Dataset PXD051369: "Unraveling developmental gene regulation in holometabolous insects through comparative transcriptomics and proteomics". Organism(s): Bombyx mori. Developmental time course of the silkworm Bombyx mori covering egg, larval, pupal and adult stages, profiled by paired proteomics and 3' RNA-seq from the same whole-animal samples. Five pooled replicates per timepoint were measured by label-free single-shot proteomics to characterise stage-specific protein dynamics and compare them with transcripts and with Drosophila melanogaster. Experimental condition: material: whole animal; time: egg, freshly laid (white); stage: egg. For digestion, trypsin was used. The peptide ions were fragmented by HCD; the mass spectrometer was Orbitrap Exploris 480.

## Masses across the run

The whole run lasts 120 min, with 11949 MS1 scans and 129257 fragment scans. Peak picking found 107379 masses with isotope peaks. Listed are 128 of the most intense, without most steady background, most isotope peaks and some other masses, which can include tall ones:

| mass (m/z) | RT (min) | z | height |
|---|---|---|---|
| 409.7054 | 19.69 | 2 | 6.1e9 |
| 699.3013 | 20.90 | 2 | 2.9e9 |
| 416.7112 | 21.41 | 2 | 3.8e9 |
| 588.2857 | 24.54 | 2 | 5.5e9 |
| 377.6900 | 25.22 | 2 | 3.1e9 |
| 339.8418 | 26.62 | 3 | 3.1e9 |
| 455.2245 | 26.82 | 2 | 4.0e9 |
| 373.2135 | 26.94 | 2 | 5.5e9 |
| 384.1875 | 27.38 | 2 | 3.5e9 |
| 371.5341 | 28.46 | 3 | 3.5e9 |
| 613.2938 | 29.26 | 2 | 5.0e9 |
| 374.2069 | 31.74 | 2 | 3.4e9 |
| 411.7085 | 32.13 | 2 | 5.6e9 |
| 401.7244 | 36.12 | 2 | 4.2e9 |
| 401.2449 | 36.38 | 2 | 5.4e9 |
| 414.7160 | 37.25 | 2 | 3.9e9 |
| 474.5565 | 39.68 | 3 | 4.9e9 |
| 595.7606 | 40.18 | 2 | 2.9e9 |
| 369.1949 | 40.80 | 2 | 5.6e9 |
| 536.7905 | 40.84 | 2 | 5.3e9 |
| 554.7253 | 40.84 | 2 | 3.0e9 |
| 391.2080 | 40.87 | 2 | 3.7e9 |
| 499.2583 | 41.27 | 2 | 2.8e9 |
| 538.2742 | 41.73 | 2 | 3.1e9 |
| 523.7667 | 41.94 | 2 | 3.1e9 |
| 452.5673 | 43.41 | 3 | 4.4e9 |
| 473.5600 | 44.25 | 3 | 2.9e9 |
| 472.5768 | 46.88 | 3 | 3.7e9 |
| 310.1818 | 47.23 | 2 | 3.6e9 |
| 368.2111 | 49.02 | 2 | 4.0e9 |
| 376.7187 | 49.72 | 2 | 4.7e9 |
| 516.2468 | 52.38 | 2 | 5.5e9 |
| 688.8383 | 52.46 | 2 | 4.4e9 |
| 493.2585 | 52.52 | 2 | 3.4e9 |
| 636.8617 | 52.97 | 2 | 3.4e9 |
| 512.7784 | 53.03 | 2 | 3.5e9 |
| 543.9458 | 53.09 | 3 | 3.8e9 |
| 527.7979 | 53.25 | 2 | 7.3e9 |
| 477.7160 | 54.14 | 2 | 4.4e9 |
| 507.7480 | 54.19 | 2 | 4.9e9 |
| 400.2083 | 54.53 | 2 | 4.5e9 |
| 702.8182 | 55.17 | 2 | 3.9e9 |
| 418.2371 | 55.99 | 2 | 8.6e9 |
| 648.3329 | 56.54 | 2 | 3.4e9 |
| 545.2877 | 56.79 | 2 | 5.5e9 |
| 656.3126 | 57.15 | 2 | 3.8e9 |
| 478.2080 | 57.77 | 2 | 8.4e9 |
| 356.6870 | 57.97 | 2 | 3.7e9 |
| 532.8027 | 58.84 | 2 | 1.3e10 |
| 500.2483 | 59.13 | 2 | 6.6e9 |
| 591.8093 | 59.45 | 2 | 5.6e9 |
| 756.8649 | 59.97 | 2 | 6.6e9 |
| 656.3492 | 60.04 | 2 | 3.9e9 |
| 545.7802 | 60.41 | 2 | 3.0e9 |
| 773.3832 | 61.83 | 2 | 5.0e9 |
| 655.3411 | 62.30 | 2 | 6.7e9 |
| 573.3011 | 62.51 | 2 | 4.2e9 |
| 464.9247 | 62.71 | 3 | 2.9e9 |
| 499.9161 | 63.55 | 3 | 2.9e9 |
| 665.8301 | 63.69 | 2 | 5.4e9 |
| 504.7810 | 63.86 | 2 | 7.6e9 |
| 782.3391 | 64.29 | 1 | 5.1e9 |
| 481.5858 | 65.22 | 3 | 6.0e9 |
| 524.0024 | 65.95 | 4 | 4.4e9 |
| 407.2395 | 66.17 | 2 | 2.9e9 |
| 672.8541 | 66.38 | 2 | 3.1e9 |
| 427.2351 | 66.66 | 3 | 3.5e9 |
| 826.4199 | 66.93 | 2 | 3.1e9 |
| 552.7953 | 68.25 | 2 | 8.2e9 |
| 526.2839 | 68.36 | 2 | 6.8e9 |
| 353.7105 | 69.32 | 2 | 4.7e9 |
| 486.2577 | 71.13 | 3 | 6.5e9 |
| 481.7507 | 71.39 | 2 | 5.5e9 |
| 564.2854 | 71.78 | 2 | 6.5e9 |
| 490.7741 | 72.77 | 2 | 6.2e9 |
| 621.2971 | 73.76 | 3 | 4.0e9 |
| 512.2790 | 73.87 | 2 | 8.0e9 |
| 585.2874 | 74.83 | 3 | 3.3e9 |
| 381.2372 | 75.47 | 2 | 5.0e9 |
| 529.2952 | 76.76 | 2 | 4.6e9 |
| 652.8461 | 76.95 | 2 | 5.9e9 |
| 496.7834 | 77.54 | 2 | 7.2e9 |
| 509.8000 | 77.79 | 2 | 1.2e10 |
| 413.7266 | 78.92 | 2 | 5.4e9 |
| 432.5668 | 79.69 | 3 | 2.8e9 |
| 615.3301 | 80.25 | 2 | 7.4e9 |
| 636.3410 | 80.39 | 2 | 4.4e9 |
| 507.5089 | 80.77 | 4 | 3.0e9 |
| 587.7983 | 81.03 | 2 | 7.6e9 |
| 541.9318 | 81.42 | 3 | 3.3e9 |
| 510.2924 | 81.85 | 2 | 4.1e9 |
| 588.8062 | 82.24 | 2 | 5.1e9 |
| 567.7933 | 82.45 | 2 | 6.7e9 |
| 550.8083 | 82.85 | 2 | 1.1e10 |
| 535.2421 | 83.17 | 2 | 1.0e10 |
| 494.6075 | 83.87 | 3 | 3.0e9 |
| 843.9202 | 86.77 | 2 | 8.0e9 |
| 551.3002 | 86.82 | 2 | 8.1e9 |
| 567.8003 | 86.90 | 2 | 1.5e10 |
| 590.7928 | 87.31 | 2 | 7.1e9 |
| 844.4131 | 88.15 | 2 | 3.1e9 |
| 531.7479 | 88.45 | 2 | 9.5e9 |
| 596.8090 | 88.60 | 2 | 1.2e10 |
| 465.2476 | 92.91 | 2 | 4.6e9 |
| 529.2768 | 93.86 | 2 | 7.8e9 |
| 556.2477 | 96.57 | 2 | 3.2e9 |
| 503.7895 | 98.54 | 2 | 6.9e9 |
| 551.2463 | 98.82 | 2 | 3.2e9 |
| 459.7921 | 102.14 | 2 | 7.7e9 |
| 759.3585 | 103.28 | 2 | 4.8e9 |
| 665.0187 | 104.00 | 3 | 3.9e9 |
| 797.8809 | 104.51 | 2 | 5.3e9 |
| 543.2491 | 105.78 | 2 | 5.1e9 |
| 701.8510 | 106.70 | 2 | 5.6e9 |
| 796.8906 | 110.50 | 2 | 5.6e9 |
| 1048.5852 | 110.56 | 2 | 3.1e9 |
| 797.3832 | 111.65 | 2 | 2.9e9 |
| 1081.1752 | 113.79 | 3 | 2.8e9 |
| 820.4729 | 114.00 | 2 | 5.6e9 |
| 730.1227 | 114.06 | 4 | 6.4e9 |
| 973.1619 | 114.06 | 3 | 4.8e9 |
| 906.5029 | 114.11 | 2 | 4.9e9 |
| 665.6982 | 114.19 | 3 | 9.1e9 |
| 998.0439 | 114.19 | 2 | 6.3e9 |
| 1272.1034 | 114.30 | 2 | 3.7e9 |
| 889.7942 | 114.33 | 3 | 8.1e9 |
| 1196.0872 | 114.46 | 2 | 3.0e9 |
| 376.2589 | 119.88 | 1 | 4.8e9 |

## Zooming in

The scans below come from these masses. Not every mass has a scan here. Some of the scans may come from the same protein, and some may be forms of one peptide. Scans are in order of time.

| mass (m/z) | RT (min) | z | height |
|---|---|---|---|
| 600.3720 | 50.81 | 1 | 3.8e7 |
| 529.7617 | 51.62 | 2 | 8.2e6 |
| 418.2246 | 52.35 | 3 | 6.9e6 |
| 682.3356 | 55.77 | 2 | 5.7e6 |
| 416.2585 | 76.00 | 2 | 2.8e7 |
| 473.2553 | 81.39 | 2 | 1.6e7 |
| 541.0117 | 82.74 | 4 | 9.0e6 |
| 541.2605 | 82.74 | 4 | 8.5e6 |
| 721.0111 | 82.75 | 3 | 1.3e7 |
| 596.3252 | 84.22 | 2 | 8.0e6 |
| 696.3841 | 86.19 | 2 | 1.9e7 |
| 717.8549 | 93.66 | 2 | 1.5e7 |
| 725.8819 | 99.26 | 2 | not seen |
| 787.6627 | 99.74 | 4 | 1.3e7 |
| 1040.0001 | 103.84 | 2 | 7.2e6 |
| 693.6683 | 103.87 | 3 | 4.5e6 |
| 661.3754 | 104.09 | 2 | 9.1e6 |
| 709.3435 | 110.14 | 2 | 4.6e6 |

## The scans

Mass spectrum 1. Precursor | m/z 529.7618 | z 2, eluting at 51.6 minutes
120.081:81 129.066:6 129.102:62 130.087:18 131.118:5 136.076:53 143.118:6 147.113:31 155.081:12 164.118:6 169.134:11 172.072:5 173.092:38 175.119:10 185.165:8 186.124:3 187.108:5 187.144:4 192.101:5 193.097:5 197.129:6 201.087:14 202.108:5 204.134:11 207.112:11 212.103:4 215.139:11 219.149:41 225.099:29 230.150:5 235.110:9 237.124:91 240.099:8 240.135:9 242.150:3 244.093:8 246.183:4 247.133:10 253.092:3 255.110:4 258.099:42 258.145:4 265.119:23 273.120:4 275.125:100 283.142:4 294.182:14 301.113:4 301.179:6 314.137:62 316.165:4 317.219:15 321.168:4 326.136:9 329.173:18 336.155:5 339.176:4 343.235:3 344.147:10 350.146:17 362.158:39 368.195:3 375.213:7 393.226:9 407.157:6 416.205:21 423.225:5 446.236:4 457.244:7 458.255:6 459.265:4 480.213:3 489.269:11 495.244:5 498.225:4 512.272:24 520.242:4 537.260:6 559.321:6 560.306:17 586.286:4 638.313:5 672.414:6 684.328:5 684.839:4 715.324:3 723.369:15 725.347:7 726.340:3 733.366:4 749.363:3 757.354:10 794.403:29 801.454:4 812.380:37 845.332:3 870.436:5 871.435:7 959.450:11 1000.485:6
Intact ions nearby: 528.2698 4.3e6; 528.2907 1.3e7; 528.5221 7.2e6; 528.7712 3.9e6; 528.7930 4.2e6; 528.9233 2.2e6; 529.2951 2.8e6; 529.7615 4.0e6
Explained peaks: 147.113 -> y1 | 204.134 -> y2 | 317.219 -> y3 | 489.269 -> y5 | 560.306 -> y6 | 723.369 -> y7 | 794.403 -> y8 | 265.119 -> b2 | 336.155 -> b3 | 129.102 -> y1-18 | 130.087 -> y1-17 | 186.124 -> y2-18 | 187.108 -> y2-17 | 237.124 -> a2 | 244.093 -> internal-AGD | 407.157 -> internal-YAGD | 136.076 -> immonium Y
Possible identities:
1) TYAYAGDLGK (99%)

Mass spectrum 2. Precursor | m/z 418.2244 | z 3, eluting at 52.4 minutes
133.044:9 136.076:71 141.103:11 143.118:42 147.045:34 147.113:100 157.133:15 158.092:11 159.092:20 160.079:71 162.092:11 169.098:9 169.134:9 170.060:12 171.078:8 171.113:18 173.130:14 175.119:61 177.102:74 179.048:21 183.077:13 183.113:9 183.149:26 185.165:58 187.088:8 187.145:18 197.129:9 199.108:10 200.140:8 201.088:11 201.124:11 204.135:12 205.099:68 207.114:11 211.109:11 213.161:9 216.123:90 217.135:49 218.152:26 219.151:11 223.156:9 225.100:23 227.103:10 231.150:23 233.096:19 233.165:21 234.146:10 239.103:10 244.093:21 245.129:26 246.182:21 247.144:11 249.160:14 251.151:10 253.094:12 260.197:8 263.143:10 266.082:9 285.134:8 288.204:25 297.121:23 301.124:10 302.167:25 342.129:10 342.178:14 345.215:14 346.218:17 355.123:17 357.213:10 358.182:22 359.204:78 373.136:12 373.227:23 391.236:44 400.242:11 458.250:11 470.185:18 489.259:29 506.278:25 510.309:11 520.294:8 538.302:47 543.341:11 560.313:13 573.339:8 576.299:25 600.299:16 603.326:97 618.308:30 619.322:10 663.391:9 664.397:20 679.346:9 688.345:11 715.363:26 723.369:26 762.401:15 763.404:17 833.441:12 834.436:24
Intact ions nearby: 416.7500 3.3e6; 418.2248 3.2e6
Explained peaks: 147.113 -> y1 | 246.182 -> y2 | 489.259 -> y4 | 618.308 -> y5 | 715.363 -> y6 | 358.182 -> y6(2+) | 391.236 -> b3 | 538.302 -> b4 | 357.213 -> y3-17 | 600.299 -> y5-18 | 373.227 -> b3-18 | 520.294 -> b4-18 | 510.309 -> a4 | 136.076 -> immonium Y
Possible identities:
1) KYVFPEDQVK (99%)

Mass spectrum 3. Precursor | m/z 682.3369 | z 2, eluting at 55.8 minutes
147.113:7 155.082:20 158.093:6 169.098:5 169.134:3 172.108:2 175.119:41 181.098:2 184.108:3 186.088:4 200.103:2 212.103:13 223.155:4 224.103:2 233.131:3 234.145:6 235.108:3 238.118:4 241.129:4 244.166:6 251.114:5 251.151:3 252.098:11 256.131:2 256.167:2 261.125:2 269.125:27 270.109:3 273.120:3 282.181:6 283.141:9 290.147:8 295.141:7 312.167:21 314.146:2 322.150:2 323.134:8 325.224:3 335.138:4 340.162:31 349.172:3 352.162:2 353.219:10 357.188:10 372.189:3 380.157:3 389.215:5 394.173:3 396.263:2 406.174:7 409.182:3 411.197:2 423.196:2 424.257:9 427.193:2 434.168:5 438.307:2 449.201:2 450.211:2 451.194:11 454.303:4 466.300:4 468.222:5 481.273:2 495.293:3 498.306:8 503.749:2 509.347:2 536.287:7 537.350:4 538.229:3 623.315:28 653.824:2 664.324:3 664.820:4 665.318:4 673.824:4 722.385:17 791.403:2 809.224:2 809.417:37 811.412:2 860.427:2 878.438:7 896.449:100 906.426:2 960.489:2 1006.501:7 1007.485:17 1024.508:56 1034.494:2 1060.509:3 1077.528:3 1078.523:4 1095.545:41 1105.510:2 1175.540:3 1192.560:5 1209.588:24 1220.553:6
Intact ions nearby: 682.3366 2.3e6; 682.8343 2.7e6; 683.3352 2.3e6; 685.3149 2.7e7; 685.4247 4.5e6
Explained peaks: 175.119 -> y1 | 290.147 -> y2 | 389.215 -> y3 | 536.287 -> y4 | 623.315 -> y5 | 722.385 -> y6 | 809.417 -> y7 | 896.449 -> y8 | 1024.508 -> y9 | 1095.545 -> y10 | 1209.588 -> y11 | 653.824 -> y12(2+) | 155.082 -> b2 | 269.125 -> b3 | 340.162 -> b4 | 468.222 -> b5 | 158.093 -> y1-17 | 273.120 -> y2-17 | 372.189 -> y3-17 | 791.403 -> y7-18 | 878.438 -> y8-18 | 1006.501 -> y9-18 | 1007.485 -> y9-17 | 503.749 -> y9-18(2+) | 1077.528 -> y10-18 | 1078.523 -> y10-17 | 1192.560 -> y11-17 | 251.114 -> b3-18 | 252.098 -> b3-17 | 322.150 -> b4-18 | 323.134 -> b4-17 | 450.211 -> b5-18 | 451.194 -> b5-17 | 538.229 -> b6-17 | 241.129 -> a3 | 312.167 -> a4 | 673.824 -> p-17(2+) | 172.108 -> internal-AQ-28 | 184.108 -> internal-PN-28 | 186.088 -> internal-NA | 200.103 -> internal-AQ | 212.103 -> internal-PN | 235.108 -> internal-SF | 283.141 -> internal-PNA | 314.146 -> internal-NAQ | 411.197 -> internal-PNAQ | 449.201 -> internal-SFVD
Possible identities:
1) GPNAQSSVSFVDR (99%)

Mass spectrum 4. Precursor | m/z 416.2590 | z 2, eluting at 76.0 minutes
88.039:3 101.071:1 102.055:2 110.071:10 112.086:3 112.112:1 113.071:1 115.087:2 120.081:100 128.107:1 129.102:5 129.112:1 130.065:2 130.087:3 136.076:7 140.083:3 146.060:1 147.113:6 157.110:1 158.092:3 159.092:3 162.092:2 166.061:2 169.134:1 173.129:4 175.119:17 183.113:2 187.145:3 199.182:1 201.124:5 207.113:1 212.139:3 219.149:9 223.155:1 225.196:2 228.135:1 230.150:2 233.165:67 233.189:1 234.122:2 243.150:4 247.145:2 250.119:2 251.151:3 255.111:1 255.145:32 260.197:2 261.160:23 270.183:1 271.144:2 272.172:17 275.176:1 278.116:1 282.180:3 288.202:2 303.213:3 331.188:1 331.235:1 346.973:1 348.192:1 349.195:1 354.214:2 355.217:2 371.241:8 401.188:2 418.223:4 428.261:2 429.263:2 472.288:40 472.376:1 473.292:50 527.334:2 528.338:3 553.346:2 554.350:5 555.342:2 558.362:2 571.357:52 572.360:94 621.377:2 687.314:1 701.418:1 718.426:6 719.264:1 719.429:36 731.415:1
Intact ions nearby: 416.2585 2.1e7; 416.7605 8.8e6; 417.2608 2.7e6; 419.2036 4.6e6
Explained peaks: 175.119 -> y1 | 272.172 -> y2 | 371.241 -> y3 | 472.288 -> y4 | 571.357 -> y5 | 718.426 -> y6 | 261.160 -> b2 | 157.110 -> y1-18 | 158.092 -> y1-17 | 255.145 -> y2-17 | 354.214 -> y3-17 | 228.135 -> y4-17(2+) | 553.346 -> y5-18 | 243.150 -> b2-18 | 233.165 -> a2 | 173.129 -> internal-VT-28 | 183.113 -> internal-VT-18 | 201.124 -> internal-VT | 219.149 -> internal-FV-28 | 247.145 -> internal-FV | 348.192 -> internal-FVT | 112.086 -> immonium R-17 | 120.081 -> immonium F | 129.112 -> immonium R
Possible identities:
1) LFVTVPR (99%)

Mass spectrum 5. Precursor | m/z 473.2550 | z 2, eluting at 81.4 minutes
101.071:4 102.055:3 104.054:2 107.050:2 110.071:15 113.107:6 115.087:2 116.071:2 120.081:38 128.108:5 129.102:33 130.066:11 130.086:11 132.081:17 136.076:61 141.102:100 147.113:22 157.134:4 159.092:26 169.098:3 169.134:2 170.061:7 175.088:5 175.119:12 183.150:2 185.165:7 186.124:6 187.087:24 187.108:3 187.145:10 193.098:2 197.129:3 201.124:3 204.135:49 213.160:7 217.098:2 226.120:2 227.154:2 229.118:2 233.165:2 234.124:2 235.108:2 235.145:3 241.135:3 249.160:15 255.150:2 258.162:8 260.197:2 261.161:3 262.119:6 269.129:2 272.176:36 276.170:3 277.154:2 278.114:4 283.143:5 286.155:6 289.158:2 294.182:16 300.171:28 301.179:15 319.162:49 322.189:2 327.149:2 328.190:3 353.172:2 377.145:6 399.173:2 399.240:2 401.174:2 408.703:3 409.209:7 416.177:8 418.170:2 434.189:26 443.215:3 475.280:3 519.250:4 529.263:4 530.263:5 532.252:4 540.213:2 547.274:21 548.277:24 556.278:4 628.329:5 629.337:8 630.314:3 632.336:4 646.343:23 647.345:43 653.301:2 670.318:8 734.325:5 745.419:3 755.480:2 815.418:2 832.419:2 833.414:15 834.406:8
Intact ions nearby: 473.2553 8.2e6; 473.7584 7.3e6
Explained peaks: 147.113 -> y1 | 204.135 -> y2 | 319.162 -> y3 | 434.189 -> y4 | 547.274 -> y5 | 646.343 -> y6 | 832.419 -> y7 | 300.171 -> b2 | 399.240 -> b3 | 129.102 -> y1-18 | 130.086 -> y1-17 | 186.124 -> y2-18 | 187.108 -> y2-17 | 416.177 -> y4-18 | 529.263 -> y5-18 | 628.329 -> y6-18 | 272.176 -> a2 | 328.190 -> internal-VLD | 443.215 -> internal-VLDN[+0.9840] | 159.092 -> immonium W
Possible identities:
1) LWVLDN[+0.9840]GK (99%)

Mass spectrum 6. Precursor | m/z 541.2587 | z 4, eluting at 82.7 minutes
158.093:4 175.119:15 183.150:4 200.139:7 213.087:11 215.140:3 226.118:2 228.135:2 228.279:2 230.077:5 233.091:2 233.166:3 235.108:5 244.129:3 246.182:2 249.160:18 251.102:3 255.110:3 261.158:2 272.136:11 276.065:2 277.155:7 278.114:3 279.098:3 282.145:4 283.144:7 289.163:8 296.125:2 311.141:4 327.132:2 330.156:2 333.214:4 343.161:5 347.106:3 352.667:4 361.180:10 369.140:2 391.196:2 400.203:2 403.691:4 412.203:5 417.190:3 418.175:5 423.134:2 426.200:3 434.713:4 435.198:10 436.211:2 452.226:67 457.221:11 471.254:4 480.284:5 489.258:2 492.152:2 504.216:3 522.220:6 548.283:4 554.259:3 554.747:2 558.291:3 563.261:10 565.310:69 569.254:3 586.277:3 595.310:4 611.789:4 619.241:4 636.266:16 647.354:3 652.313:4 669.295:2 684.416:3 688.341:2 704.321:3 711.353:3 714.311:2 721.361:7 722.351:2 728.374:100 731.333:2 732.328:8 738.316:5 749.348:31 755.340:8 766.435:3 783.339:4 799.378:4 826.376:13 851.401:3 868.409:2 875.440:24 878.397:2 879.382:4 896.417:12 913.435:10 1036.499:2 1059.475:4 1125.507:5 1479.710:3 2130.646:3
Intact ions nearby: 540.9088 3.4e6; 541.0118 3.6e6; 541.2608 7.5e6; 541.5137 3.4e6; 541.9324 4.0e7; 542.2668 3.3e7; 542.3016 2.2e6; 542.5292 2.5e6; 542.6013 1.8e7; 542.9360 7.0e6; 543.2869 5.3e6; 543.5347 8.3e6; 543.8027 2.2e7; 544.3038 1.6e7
Explained peaks: 246.182 -> y2 | 333.214 -> y3 | 480.284 -> y4 | 595.310 -> y5 | 755.340 -> y6 | 826.376 -> y7 | 215.140 -> b2 | 489.258 -> b4 | 652.313 -> b5 | 400.203 -> b6(2+) | 913.435 -> b7 | 457.221 -> b7(2+) | 1125.507 -> b9 | 563.261 -> b9(2+) | 611.789 -> b10(2+) | 738.316 -> y6-17 | 471.254 -> b4-18 | 391.196 -> b6-18(2+) | 896.417 -> b7-17 | 554.259 -> b9-18(2+) | 554.747 -> b9-17(2+)
Possible identities:
1) ITHHYFNPDPLAC[+57.0215]DFSVK isolated at M+1 (99%)

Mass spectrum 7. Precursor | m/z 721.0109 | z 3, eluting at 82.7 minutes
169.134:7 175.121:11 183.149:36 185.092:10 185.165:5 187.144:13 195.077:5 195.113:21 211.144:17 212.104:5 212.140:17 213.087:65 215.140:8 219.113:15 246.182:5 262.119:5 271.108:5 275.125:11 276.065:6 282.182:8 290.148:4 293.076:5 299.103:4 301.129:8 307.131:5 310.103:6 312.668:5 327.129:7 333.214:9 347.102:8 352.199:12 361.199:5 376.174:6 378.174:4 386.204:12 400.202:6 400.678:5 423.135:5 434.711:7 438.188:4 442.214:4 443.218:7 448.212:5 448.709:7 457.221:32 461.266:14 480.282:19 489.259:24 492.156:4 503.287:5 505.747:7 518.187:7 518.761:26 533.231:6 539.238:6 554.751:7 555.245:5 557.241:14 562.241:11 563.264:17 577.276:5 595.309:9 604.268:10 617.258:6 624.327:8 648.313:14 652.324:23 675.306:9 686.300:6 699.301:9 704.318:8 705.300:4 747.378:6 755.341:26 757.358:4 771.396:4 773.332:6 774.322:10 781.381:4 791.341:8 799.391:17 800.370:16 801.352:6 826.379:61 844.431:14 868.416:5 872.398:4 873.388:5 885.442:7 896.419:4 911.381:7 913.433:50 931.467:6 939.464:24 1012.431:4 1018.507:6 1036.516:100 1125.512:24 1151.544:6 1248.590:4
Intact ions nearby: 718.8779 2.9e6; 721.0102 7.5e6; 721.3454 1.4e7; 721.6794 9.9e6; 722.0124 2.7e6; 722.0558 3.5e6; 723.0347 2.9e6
Explained peaks: 246.182 -> y2 | 333.214 -> y3 | 480.282 -> y4 | 595.309 -> y5 | 755.341 -> y6 | 378.174 -> y6(2+) | 826.379 -> y7 | 939.464 -> y8 | 1036.516 -> y9 | 518.761 -> y9(2+) | 1151.544 -> y10 | 1248.590 -> y11 | 215.140 -> b2 | 352.199 -> b3 | 489.259 -> b4 | 652.324 -> b5 | 799.391 -> b6 | 400.202 -> b6(2+) | 913.433 -> b7 | 457.221 -> b7(2+) | 505.747 -> b8(2+) | 1125.512 -> b9 | 563.264 -> b9(2+) | 1018.507 -> y9-18 | 781.381 -> b6-18 | 448.212 -> b7-18(2+) | 448.709 -> b7-17(2+) | 554.751 -> b9-17(2+) | 187.144 -> a2 | 461.266 -> a4 | 624.327 -> a5 | 771.396 -> a6 | 885.442 -> a7 | 183.149 -> internal-PL-28 | 185.092 -> internal-PD-28 | 211.144 -> internal-PL | 212.104 -> internal-NP | 213.087 -> internal-PD | 262.119 -> internal-FN | 275.125 -> internal-HH | 276.065 -> internal-C[+57.0215]D | 282.182 -> internal-PLA | 301.129 -> internal-HY | 327.129 -> internal-NPD | 347.102 -> internal-AC[+57.0215]D | 376.174 -> internal-THH | 423.135 -> internal-C[+57.0215]DF | 438.188 -> internal-HHY | 442.214 -> internal-PLAC[+57.0215] | 539.238 -> internal-THHY | 557.241 -> internal-PLAC[+57.0215]D | 562.241 -> internal-HYFN
Possible identities:
1) ITHHYFNPDPLAC[+57.0215]DFSVK (99%)

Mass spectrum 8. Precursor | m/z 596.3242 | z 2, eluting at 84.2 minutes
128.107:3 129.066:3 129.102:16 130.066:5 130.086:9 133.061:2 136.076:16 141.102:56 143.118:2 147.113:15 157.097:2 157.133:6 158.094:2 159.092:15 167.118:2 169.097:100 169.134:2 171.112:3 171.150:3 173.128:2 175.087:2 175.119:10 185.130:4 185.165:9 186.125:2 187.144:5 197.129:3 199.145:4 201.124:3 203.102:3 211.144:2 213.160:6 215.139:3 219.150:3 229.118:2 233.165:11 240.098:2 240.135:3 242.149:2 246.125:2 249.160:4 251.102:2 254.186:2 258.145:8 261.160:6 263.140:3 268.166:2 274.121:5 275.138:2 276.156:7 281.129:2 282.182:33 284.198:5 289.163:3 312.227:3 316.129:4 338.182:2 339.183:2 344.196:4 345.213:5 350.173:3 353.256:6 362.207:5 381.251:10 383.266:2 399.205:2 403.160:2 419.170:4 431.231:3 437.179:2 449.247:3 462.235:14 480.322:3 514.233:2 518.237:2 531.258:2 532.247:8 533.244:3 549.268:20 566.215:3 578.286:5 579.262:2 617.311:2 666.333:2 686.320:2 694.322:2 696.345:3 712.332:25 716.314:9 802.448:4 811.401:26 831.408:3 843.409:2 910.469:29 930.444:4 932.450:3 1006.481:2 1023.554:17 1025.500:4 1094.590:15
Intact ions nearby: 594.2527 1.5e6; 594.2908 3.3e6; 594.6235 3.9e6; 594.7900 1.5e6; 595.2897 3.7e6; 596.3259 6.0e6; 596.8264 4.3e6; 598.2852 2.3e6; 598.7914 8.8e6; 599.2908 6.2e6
Explained peaks: 147.113 -> y1 | 276.156 -> y2 | 462.235 -> y3 | 549.268 -> y4 | 712.332 -> y5 | 811.401 -> y6 | 910.469 -> y7 | 1023.554 -> y8 | 1094.590 -> y9 | 169.097 -> b2 | 282.182 -> b3 | 381.251 -> b4 | 480.322 -> b5 | 129.102 -> y1-18 | 130.086 -> y1-17 | 258.145 -> y2-18 | 531.258 -> y4-18 | 532.247 -> y4-17 | 694.322 -> y5-18 | 141.102 -> a2 | 254.186 -> a3 | 353.256 -> a4 | 157.133 -> internal-AI-28 | 171.150 -> internal-VV-28 | 185.130 -> internal-AI | 185.165 -> internal-IV-28 | 199.145 -> internal-VV | 213.160 -> internal-IV | 246.125 -> internal-SW-28 | 251.102 -> internal-YS | 263.140 -> internal-VY | 274.121 -> internal-SW | 284.198 -> internal-AIV | 312.227 -> internal-IVV | 316.129 -> internal-WE | 350.173 -> internal-VYS | 362.207 -> internal-VVY | 383.266 -> internal-AIVV | 403.160 -> internal-SWE | 136.076 -> immonium Y | 159.092 -> immonium W
Possible identities:
1) PAIVVYSWEK (99%)

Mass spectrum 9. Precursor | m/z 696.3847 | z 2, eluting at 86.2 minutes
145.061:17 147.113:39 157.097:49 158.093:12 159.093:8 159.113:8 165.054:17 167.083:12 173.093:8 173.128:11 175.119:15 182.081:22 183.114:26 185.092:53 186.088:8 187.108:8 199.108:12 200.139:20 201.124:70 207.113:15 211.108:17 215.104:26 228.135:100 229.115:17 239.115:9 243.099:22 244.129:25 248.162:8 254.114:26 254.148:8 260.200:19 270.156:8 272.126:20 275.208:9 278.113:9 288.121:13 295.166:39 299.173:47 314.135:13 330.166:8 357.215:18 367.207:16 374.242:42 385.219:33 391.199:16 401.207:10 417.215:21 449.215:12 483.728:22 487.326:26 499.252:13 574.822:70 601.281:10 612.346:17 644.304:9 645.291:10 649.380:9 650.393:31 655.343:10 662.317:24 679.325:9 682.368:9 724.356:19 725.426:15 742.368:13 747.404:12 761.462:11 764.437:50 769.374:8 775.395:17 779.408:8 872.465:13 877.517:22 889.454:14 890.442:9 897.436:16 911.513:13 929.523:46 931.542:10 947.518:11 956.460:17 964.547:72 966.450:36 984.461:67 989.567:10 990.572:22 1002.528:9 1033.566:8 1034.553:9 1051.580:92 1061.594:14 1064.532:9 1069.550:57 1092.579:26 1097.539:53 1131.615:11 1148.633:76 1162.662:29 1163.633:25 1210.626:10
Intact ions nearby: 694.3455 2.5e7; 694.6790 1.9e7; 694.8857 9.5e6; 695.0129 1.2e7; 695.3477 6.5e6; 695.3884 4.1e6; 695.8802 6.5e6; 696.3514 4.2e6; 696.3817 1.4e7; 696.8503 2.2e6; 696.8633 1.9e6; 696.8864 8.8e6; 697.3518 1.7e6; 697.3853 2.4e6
Explained peaks: 147.113 -> y1 | 260.200 -> y2 | 374.242 -> y3 | 487.326 -> y4 | 650.393 -> y5 | 764.437 -> y6 | 877.517 -> y7 | 964.547 -> y8 | 1051.580 -> y9 | 1148.633 -> y10 | 574.822 -> y10(2+) | 145.061 -> b2 | 244.129 -> b3 | 742.368 -> b8 | 357.215 -> y3-17 | 747.404 -> y6-17 | 947.518 -> y8-17 | 1033.566 -> y9-18 | 1034.553 -> y9-17 | 1131.615 -> y10-17 | 724.356 -> b8-18 | 254.114 -> internal-PSS-18 | 254.148 -> internal-GVP | 272.126 -> internal-PSS | 391.199 -> internal-LNY | 499.252 -> internal-PSSLN | 662.317 -> internal-PSSLNY
Possible identities:
1) SGVPSSLNYINLK (90%)

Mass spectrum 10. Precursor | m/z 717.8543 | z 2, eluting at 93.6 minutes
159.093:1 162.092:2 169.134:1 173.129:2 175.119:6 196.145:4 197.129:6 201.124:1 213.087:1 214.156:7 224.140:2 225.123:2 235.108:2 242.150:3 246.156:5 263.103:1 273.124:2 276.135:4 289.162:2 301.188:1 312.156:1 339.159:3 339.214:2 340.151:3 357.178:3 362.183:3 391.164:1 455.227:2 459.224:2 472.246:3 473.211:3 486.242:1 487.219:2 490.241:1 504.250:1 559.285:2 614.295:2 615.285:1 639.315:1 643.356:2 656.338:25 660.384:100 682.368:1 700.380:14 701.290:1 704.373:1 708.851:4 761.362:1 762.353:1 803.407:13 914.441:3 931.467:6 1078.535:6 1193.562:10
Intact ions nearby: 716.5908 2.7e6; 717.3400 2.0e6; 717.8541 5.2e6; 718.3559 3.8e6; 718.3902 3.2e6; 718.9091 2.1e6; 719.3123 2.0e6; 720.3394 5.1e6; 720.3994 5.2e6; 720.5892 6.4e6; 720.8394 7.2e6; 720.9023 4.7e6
Explained peaks: 175.119 -> y1 | 246.156 -> y2 | 559.285 -> y5 | 656.338 -> y6 | 803.407 -> y7 | 931.467 -> y8 | 1078.535 -> y9 | 1193.562 -> y10 | 242.150 -> b2 | 357.178 -> b3 | 504.250 -> b4 | 455.227 -> y4-17 | 639.315 -> y6-17 | 914.441 -> y8-17 | 224.140 -> b2-18 | 225.123 -> b2-17 | 340.151 -> b3-17 | 487.219 -> b4-17 | 614.295 -> b5-18 | 615.285 -> b5-17 | 761.362 -> b6-18 | 762.353 -> b6-17 | 214.156 -> a2 | 708.851 -> p-18(2+) | 235.108 -> internal-DF-28 | 263.103 -> internal-DF | 276.135 -> internal-FQ | 391.164 -> internal-DFQ
Possible identities:
1) QLDFQFPSPEAR (99%)

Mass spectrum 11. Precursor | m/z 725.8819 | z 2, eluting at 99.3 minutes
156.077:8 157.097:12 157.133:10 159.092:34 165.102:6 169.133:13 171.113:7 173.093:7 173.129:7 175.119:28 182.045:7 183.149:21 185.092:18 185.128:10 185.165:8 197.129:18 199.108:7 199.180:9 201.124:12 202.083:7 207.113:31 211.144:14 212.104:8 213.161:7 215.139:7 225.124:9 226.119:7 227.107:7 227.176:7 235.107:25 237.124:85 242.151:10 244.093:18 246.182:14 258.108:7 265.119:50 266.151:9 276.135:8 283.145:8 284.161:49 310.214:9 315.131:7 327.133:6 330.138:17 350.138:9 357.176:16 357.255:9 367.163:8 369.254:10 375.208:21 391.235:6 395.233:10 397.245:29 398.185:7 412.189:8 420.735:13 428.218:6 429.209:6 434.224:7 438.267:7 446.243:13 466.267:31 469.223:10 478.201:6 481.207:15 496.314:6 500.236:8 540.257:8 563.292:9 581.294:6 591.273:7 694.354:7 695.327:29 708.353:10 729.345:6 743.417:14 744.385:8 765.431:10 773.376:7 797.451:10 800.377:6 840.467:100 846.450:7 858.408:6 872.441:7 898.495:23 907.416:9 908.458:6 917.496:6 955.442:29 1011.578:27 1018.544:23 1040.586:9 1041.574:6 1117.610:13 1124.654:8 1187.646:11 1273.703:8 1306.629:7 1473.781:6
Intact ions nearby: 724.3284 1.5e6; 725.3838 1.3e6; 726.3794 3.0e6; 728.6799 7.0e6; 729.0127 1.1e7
Explained peaks: 156.077 -> y1 | 695.327 -> y6 | 955.442 -> y8 | 185.092 -> b2 | 284.161 -> b3 | 397.245 -> b4 | 496.314 -> b5 | 266.151 -> b3-18 | 157.097 -> a2 | 159.092 -> immonium W
Possible identities:
1) SPVLVPYPNWAAH (98%)

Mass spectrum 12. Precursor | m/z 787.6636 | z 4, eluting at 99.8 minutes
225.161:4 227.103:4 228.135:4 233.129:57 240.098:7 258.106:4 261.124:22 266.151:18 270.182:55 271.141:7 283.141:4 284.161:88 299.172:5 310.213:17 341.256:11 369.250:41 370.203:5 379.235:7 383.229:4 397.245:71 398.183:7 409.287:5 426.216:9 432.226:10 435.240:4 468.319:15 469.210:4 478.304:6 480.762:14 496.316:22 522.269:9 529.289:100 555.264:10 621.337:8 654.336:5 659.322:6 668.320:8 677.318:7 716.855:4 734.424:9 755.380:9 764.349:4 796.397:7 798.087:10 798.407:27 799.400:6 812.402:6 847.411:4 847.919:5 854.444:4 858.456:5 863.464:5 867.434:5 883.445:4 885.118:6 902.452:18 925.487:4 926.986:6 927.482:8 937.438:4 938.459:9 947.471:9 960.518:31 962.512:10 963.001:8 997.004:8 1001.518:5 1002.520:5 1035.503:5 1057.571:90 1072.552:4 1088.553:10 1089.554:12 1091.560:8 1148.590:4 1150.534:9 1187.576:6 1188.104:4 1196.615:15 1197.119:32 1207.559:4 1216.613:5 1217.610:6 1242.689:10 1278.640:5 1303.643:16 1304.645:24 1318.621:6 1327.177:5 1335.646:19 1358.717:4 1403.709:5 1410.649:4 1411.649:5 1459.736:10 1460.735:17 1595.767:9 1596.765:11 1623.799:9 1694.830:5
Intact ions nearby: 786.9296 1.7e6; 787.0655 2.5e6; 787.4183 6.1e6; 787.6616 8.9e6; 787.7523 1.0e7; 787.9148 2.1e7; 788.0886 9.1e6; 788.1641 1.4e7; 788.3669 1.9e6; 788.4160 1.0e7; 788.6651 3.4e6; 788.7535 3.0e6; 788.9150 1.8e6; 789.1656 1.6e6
Relative to scan 11, this peptide measures about 1696.88 Da heavier. Shared peaks include that scan's b3, b4 and b5.
Explained peaks: 435.240 -> y3 | 522.269 -> y4 | 621.337 -> y5 | 734.424 -> y6 | 863.464 -> y7 | 960.518 -> y8 | 480.762 -> y8(2+) | 1057.571 -> y9 | 529.289 -> y9(2+) | 1242.689 -> y11 | 858.456 -> y16(2+) | 926.986 -> y17(2+) | 962.512 -> y18(2+) | 1196.615 -> y22(2+) | 284.161 -> b3 | 397.245 -> b4 | 496.316 -> b5 | 1188.104 -> y22-17(2+) | 266.151 -> b3-18 | 379.235 -> b4-18 | 478.304 -> b5-18 | 369.250 -> a4 | 468.319 -> a5 | 227.103 -> internal-PE | 233.129 -> internal-PY-28 | 261.124 -> internal-PY | 310.213 -> internal-PVL | 398.183 -> internal-PNW | 677.318 -> internal-PNWAAH | 927.482 -> y17(2+) M+1 | 1197.119 -> y22(2+) M+1
Possible identities:
1) SPVLVPYPNWAAHSTGLDGKPPEIVSPYR (99%)

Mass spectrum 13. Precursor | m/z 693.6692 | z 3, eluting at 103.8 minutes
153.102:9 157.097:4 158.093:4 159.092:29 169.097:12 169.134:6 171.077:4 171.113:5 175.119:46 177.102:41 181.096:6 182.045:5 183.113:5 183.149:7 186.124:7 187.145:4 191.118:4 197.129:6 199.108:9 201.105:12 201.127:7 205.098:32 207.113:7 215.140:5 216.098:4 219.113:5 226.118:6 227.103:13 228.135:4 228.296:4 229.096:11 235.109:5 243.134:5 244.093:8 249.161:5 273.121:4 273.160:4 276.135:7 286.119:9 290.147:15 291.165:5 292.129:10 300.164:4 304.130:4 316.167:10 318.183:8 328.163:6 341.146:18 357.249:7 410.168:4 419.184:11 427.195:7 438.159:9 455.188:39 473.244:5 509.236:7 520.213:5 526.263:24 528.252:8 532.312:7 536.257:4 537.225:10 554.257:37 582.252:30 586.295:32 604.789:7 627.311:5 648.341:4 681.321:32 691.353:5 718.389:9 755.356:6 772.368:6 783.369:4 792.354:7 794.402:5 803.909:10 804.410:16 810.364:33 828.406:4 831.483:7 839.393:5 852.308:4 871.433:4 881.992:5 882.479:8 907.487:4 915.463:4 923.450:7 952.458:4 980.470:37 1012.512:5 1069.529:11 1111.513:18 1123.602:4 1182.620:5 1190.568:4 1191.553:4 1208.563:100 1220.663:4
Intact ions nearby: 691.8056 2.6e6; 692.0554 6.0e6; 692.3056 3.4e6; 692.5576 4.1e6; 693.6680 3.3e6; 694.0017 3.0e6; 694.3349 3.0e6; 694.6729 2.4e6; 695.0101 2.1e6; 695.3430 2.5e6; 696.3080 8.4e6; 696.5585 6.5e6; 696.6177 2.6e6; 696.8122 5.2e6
Explained peaks: 175.119 -> y1 | 290.147 -> y2 | 582.252 -> y4 | 681.321 -> y5 | 810.364 -> y6 | 923.450 -> y7 | 980.470 -> y8 | 1111.513 -> y9 | 1208.563 -> y10 | 604.789 -> y10(2+) | 205.098 -> b2 | 318.183 -> b3 | 772.368 -> b7 | 871.433 -> b8 | 158.093 -> y1-17 | 273.121 -> y2-17 | 792.354 -> y6-18 | 526.263 -> b5-18 | 177.102 -> a2 | 169.134 -> internal-VP-28 | 171.113 -> internal-GL | 197.129 -> internal-VP | 199.108 -> internal-PE-28 | 215.140 -> internal-LE-28 | 216.098 -> internal-EN-28 | 227.103 -> internal-PE | 243.134 -> internal-LE | 244.093 -> internal-EN | 328.163 -> internal-NNV | 341.146 -> internal-PEN | 455.188 -> internal-PENN | 528.252 -> internal-PMGLE | 554.257 -> internal-PENNV
Possible identities:
1) GFIPENNVPMGLEVYEDR (99%)

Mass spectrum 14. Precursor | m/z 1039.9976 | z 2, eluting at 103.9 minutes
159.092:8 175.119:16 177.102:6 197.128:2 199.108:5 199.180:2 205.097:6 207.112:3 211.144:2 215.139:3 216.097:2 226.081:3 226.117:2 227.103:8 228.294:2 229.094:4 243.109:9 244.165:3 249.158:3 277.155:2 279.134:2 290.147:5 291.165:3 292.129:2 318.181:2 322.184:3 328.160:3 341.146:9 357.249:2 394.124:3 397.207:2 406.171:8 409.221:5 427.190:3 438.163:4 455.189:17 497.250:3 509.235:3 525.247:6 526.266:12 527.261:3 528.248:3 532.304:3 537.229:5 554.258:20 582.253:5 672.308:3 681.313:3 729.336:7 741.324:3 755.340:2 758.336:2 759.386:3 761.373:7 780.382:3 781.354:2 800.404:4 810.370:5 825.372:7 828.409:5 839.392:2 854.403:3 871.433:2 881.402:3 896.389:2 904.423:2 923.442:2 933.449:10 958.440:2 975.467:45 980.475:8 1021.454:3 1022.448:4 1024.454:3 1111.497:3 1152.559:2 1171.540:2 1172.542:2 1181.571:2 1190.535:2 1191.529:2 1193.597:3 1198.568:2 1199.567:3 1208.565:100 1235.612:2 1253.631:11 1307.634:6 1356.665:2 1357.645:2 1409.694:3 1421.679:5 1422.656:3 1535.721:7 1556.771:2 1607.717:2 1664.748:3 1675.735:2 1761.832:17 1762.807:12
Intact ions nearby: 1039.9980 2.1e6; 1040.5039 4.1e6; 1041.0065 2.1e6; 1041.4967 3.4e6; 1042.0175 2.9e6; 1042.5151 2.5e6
The same neutral mass as scan 13, at another charge and at about the same time. Recurring here: scan 13's y2, y4, y5, y6, y7, y8, y9 and y10.
Explained peaks: 175.119 -> y1 | 290.147 -> y2 | 582.253 -> y4 | 681.313 -> y5 | 810.370 -> y6 | 923.442 -> y7 | 980.475 -> y8 | 1111.497 -> y9 | 1208.565 -> y10 | 1307.634 -> y11 | 1421.679 -> y12 | 1535.721 -> y13 | 1664.748 -> y14 | 1761.832 -> y15 | 881.402 -> y15(2+) | 205.097 -> b2 | 318.181 -> b3 | 871.433 -> b8 | 1191.529 -> y10-17 | 526.266 -> b5-18 | 755.340 -> b7-17 | 854.403 -> b8-17 | 177.102 -> a2 | 328.160 -> internal-NNV | 341.146 -> internal-PEN | 455.189 -> internal-PENN | 528.248 -> internal-PMGLE | 554.258 -> internal-PENNV
Possible identities:
1) GFIPENNVPMGLEVYEDR (99%)

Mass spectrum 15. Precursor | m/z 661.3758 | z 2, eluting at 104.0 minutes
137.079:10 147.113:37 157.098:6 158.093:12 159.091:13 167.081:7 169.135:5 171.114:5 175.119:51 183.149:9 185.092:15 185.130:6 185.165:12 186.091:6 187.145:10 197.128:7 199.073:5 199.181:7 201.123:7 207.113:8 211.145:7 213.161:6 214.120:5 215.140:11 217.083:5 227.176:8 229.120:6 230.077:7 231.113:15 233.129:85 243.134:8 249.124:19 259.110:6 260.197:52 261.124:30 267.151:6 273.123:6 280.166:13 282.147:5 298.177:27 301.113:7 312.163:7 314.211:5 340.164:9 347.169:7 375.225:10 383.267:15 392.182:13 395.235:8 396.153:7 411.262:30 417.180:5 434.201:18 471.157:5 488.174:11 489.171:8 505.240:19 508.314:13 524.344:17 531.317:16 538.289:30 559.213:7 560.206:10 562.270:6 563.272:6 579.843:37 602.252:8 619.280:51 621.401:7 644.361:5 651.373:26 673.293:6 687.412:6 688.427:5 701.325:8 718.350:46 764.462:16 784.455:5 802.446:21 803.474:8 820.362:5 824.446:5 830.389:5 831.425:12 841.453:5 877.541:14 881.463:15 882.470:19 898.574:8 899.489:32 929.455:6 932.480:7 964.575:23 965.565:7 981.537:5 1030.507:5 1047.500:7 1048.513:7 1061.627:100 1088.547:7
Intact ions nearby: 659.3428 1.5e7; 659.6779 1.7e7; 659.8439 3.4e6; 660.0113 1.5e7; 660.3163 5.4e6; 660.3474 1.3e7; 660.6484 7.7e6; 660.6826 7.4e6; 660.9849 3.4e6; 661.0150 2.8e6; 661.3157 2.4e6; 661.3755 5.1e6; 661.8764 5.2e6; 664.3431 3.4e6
Explained peaks: 147.113 -> y1 | 260.197 -> y2 | 375.225 -> y3 | 538.289 -> y4 | 651.373 -> y5 | 764.462 -> y6 | 877.541 -> y7 | 964.575 -> y8 | 1061.627 -> y9 | 531.317 -> y9(2+) | 579.843 -> y10(2+) | 261.124 -> b2 | 784.455 -> b7 | 340.164 -> b3-18 | 233.129 -> a2 | 280.166 -> internal-PSL-18 | 282.147 -> internal-PPS | 298.177 -> internal-PSL | 314.211 -> internal-SLI | 392.182 -> internal-IYD | 411.262 -> internal-PSLI | 508.314 -> internal-PPSLI | 524.344 -> internal-PSLII | 621.401 -> internal-PPSLII | 687.412 -> internal-PSLIIY
Possible identities:
1) YPPSLIIYDLK (99%)
Another precursor seems to contribute: EFNDALELDTIVNASGDR, charge 3, m/z 660.32; its peaks: 175.119 -> y1 | 347.169 -> y3 | 434.201 -> y4 | 505.240 -> y5 | 619.280 -> y6 | 718.350 -> y7 | 932.480 -> y9

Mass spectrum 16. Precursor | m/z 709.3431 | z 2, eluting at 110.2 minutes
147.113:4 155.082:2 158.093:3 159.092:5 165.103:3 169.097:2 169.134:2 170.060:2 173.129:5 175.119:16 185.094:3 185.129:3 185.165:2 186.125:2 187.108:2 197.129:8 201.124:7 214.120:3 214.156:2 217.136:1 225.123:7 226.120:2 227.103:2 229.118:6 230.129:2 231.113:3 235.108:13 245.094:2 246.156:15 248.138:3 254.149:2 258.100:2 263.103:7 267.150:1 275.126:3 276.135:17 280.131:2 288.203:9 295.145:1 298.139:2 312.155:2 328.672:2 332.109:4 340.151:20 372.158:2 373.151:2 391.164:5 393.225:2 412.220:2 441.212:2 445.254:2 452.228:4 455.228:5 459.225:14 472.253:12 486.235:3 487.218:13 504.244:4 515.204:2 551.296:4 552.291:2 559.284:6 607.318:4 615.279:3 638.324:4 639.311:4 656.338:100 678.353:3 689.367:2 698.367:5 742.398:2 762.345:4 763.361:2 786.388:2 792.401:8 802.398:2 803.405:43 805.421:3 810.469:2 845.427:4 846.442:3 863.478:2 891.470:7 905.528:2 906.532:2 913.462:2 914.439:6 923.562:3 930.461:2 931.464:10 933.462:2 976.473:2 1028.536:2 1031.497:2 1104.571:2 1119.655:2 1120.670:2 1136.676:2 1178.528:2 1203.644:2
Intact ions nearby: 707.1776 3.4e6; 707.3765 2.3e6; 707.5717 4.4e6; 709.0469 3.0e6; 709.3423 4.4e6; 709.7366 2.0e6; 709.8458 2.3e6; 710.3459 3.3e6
Against scan 10, this peptide measures about 17.02 Da lighter. The peaks in common include scan 10's y1, y2, y5, y6, y7 and y8. Moved by the same mass: that scan's b2 to 225.123, b3 to 340.151, b4 to 487.218.
Explained peaks: 175.119 -> y1 | 246.156 -> y2 | 472.253 -> y4 | 559.284 -> y5 | 656.338 -> y6 | 328.672 -> y6(2+) | 803.405 -> y7 | 931.464 -> y8 | 225.123 -> b2 | 340.151 -> b3 | 487.218 -> b4 | 615.279 -> b5 | 762.345 -> b6 | 158.093 -> y1-17 | 455.228 -> y4-17 | 638.324 -> y6-18 | 639.311 -> y6-17 | 913.462 -> y8-18 | 914.439 -> y8-17 | 197.129 -> a2 | 312.155 -> a3 | 459.225 -> a4 | 185.094 -> internal-PS | 227.103 -> internal-PE | 235.108 -> internal-DF-28 | 248.138 -> internal-FQ-28 | 263.103 -> internal-DF | 276.135 -> internal-FQ | 280.131 -> internal-PEA-18 | 298.139 -> internal-PEA | 391.164 -> internal-DFQ | 504.244 -> internal-LDFQ
Possible identities:
1) [-17.0265]-QLDFQFPSPEAR (99%)
Another precursor seems to contribute: IDLSKPGVIVNVVNAGFDLR, charge 3, m/z 709.40; its peaks: 229.118 -> b2 | 288.203 -> y2 | 607.318 -> y5 | 678.353 -> y6 | 792.401 -> y7 | 810.469 -> b8 | 891.470 -> y8 | 923.562 -> b9 | 1203.644 -> y11

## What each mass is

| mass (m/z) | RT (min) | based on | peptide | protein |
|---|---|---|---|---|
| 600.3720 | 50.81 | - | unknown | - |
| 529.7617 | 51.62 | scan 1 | TYAYAGDLGK | Yellow-f (A0A0S1NHV8) |
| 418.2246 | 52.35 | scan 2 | KYVFPEDQVK | Yellow-f (A0A0S1NHV8) |
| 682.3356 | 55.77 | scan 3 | GPNAQSSVSFVDR | Yellow-f (A0A0S1NHV8) |
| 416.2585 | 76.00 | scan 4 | LFVTVPR | Yellow-f (A0A0S1NHV8) |
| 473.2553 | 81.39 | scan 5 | LWVLDN[+0.9840]GK | Yellow-f (A0A0S1NHV8) |
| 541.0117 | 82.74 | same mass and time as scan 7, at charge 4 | ITHHYFNPDPLAC[+57.0215]DFSVK | Yellow-f (A0A0S1NHV8) |
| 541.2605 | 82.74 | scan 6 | ITHHYFNPDPLAC[+57.0215]DFSVK isolated at M+1 | Yellow-f (A0A0S1NHV8) |
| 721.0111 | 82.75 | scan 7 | ITHHYFNPDPLAC[+57.0215]DFSVK | Yellow-f (A0A0S1NHV8) |
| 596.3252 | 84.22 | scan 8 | PAIVVYSWEK | Yellow-f (A0A0S1NHV8) |
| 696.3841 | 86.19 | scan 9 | SGVPSSLNYINLK | Yellow-f (A0A0S1NHV8) |
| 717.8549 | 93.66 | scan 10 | QLDFQFPSPEAR | Yellow-f (A0A0S1NHV8) |
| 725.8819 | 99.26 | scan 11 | SPVLVPYPNWAAH | Yellow-f (A0A0S1NHV8) |
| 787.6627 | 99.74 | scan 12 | SPVLVPYPNWAAHSTGLDGKPPEIVSPYR | Yellow-f (A0A0S1NHV8) |
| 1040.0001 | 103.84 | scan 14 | GFIPENNVPMGLEVYEDR | Yellow-f (A0A0S1NHV8) |
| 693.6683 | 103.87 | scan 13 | GFIPENNVPMGLEVYEDR | Yellow-f (A0A0S1NHV8) |
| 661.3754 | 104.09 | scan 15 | YPPSLIIYDLK | Yellow-f (A0A0S1NHV8) |
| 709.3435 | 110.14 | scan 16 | [-17.0265]-QLDFQFPSPEAR | Yellow-f (A0A0S1NHV8) |

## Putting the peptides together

- Scans 1, 2, 3, 4, 5, 6, 7, 8, 9, 10, 11, 12, 13, 14, 15 and 16: 13 peptides of Yellow-f (A0A0S1NHV8). These scans cover residues 30-41, 49-73, 76-88, 94-122, 131-138, 149-159, 166-175, 193-212, 218-235 and 299-311 of its 456 residues.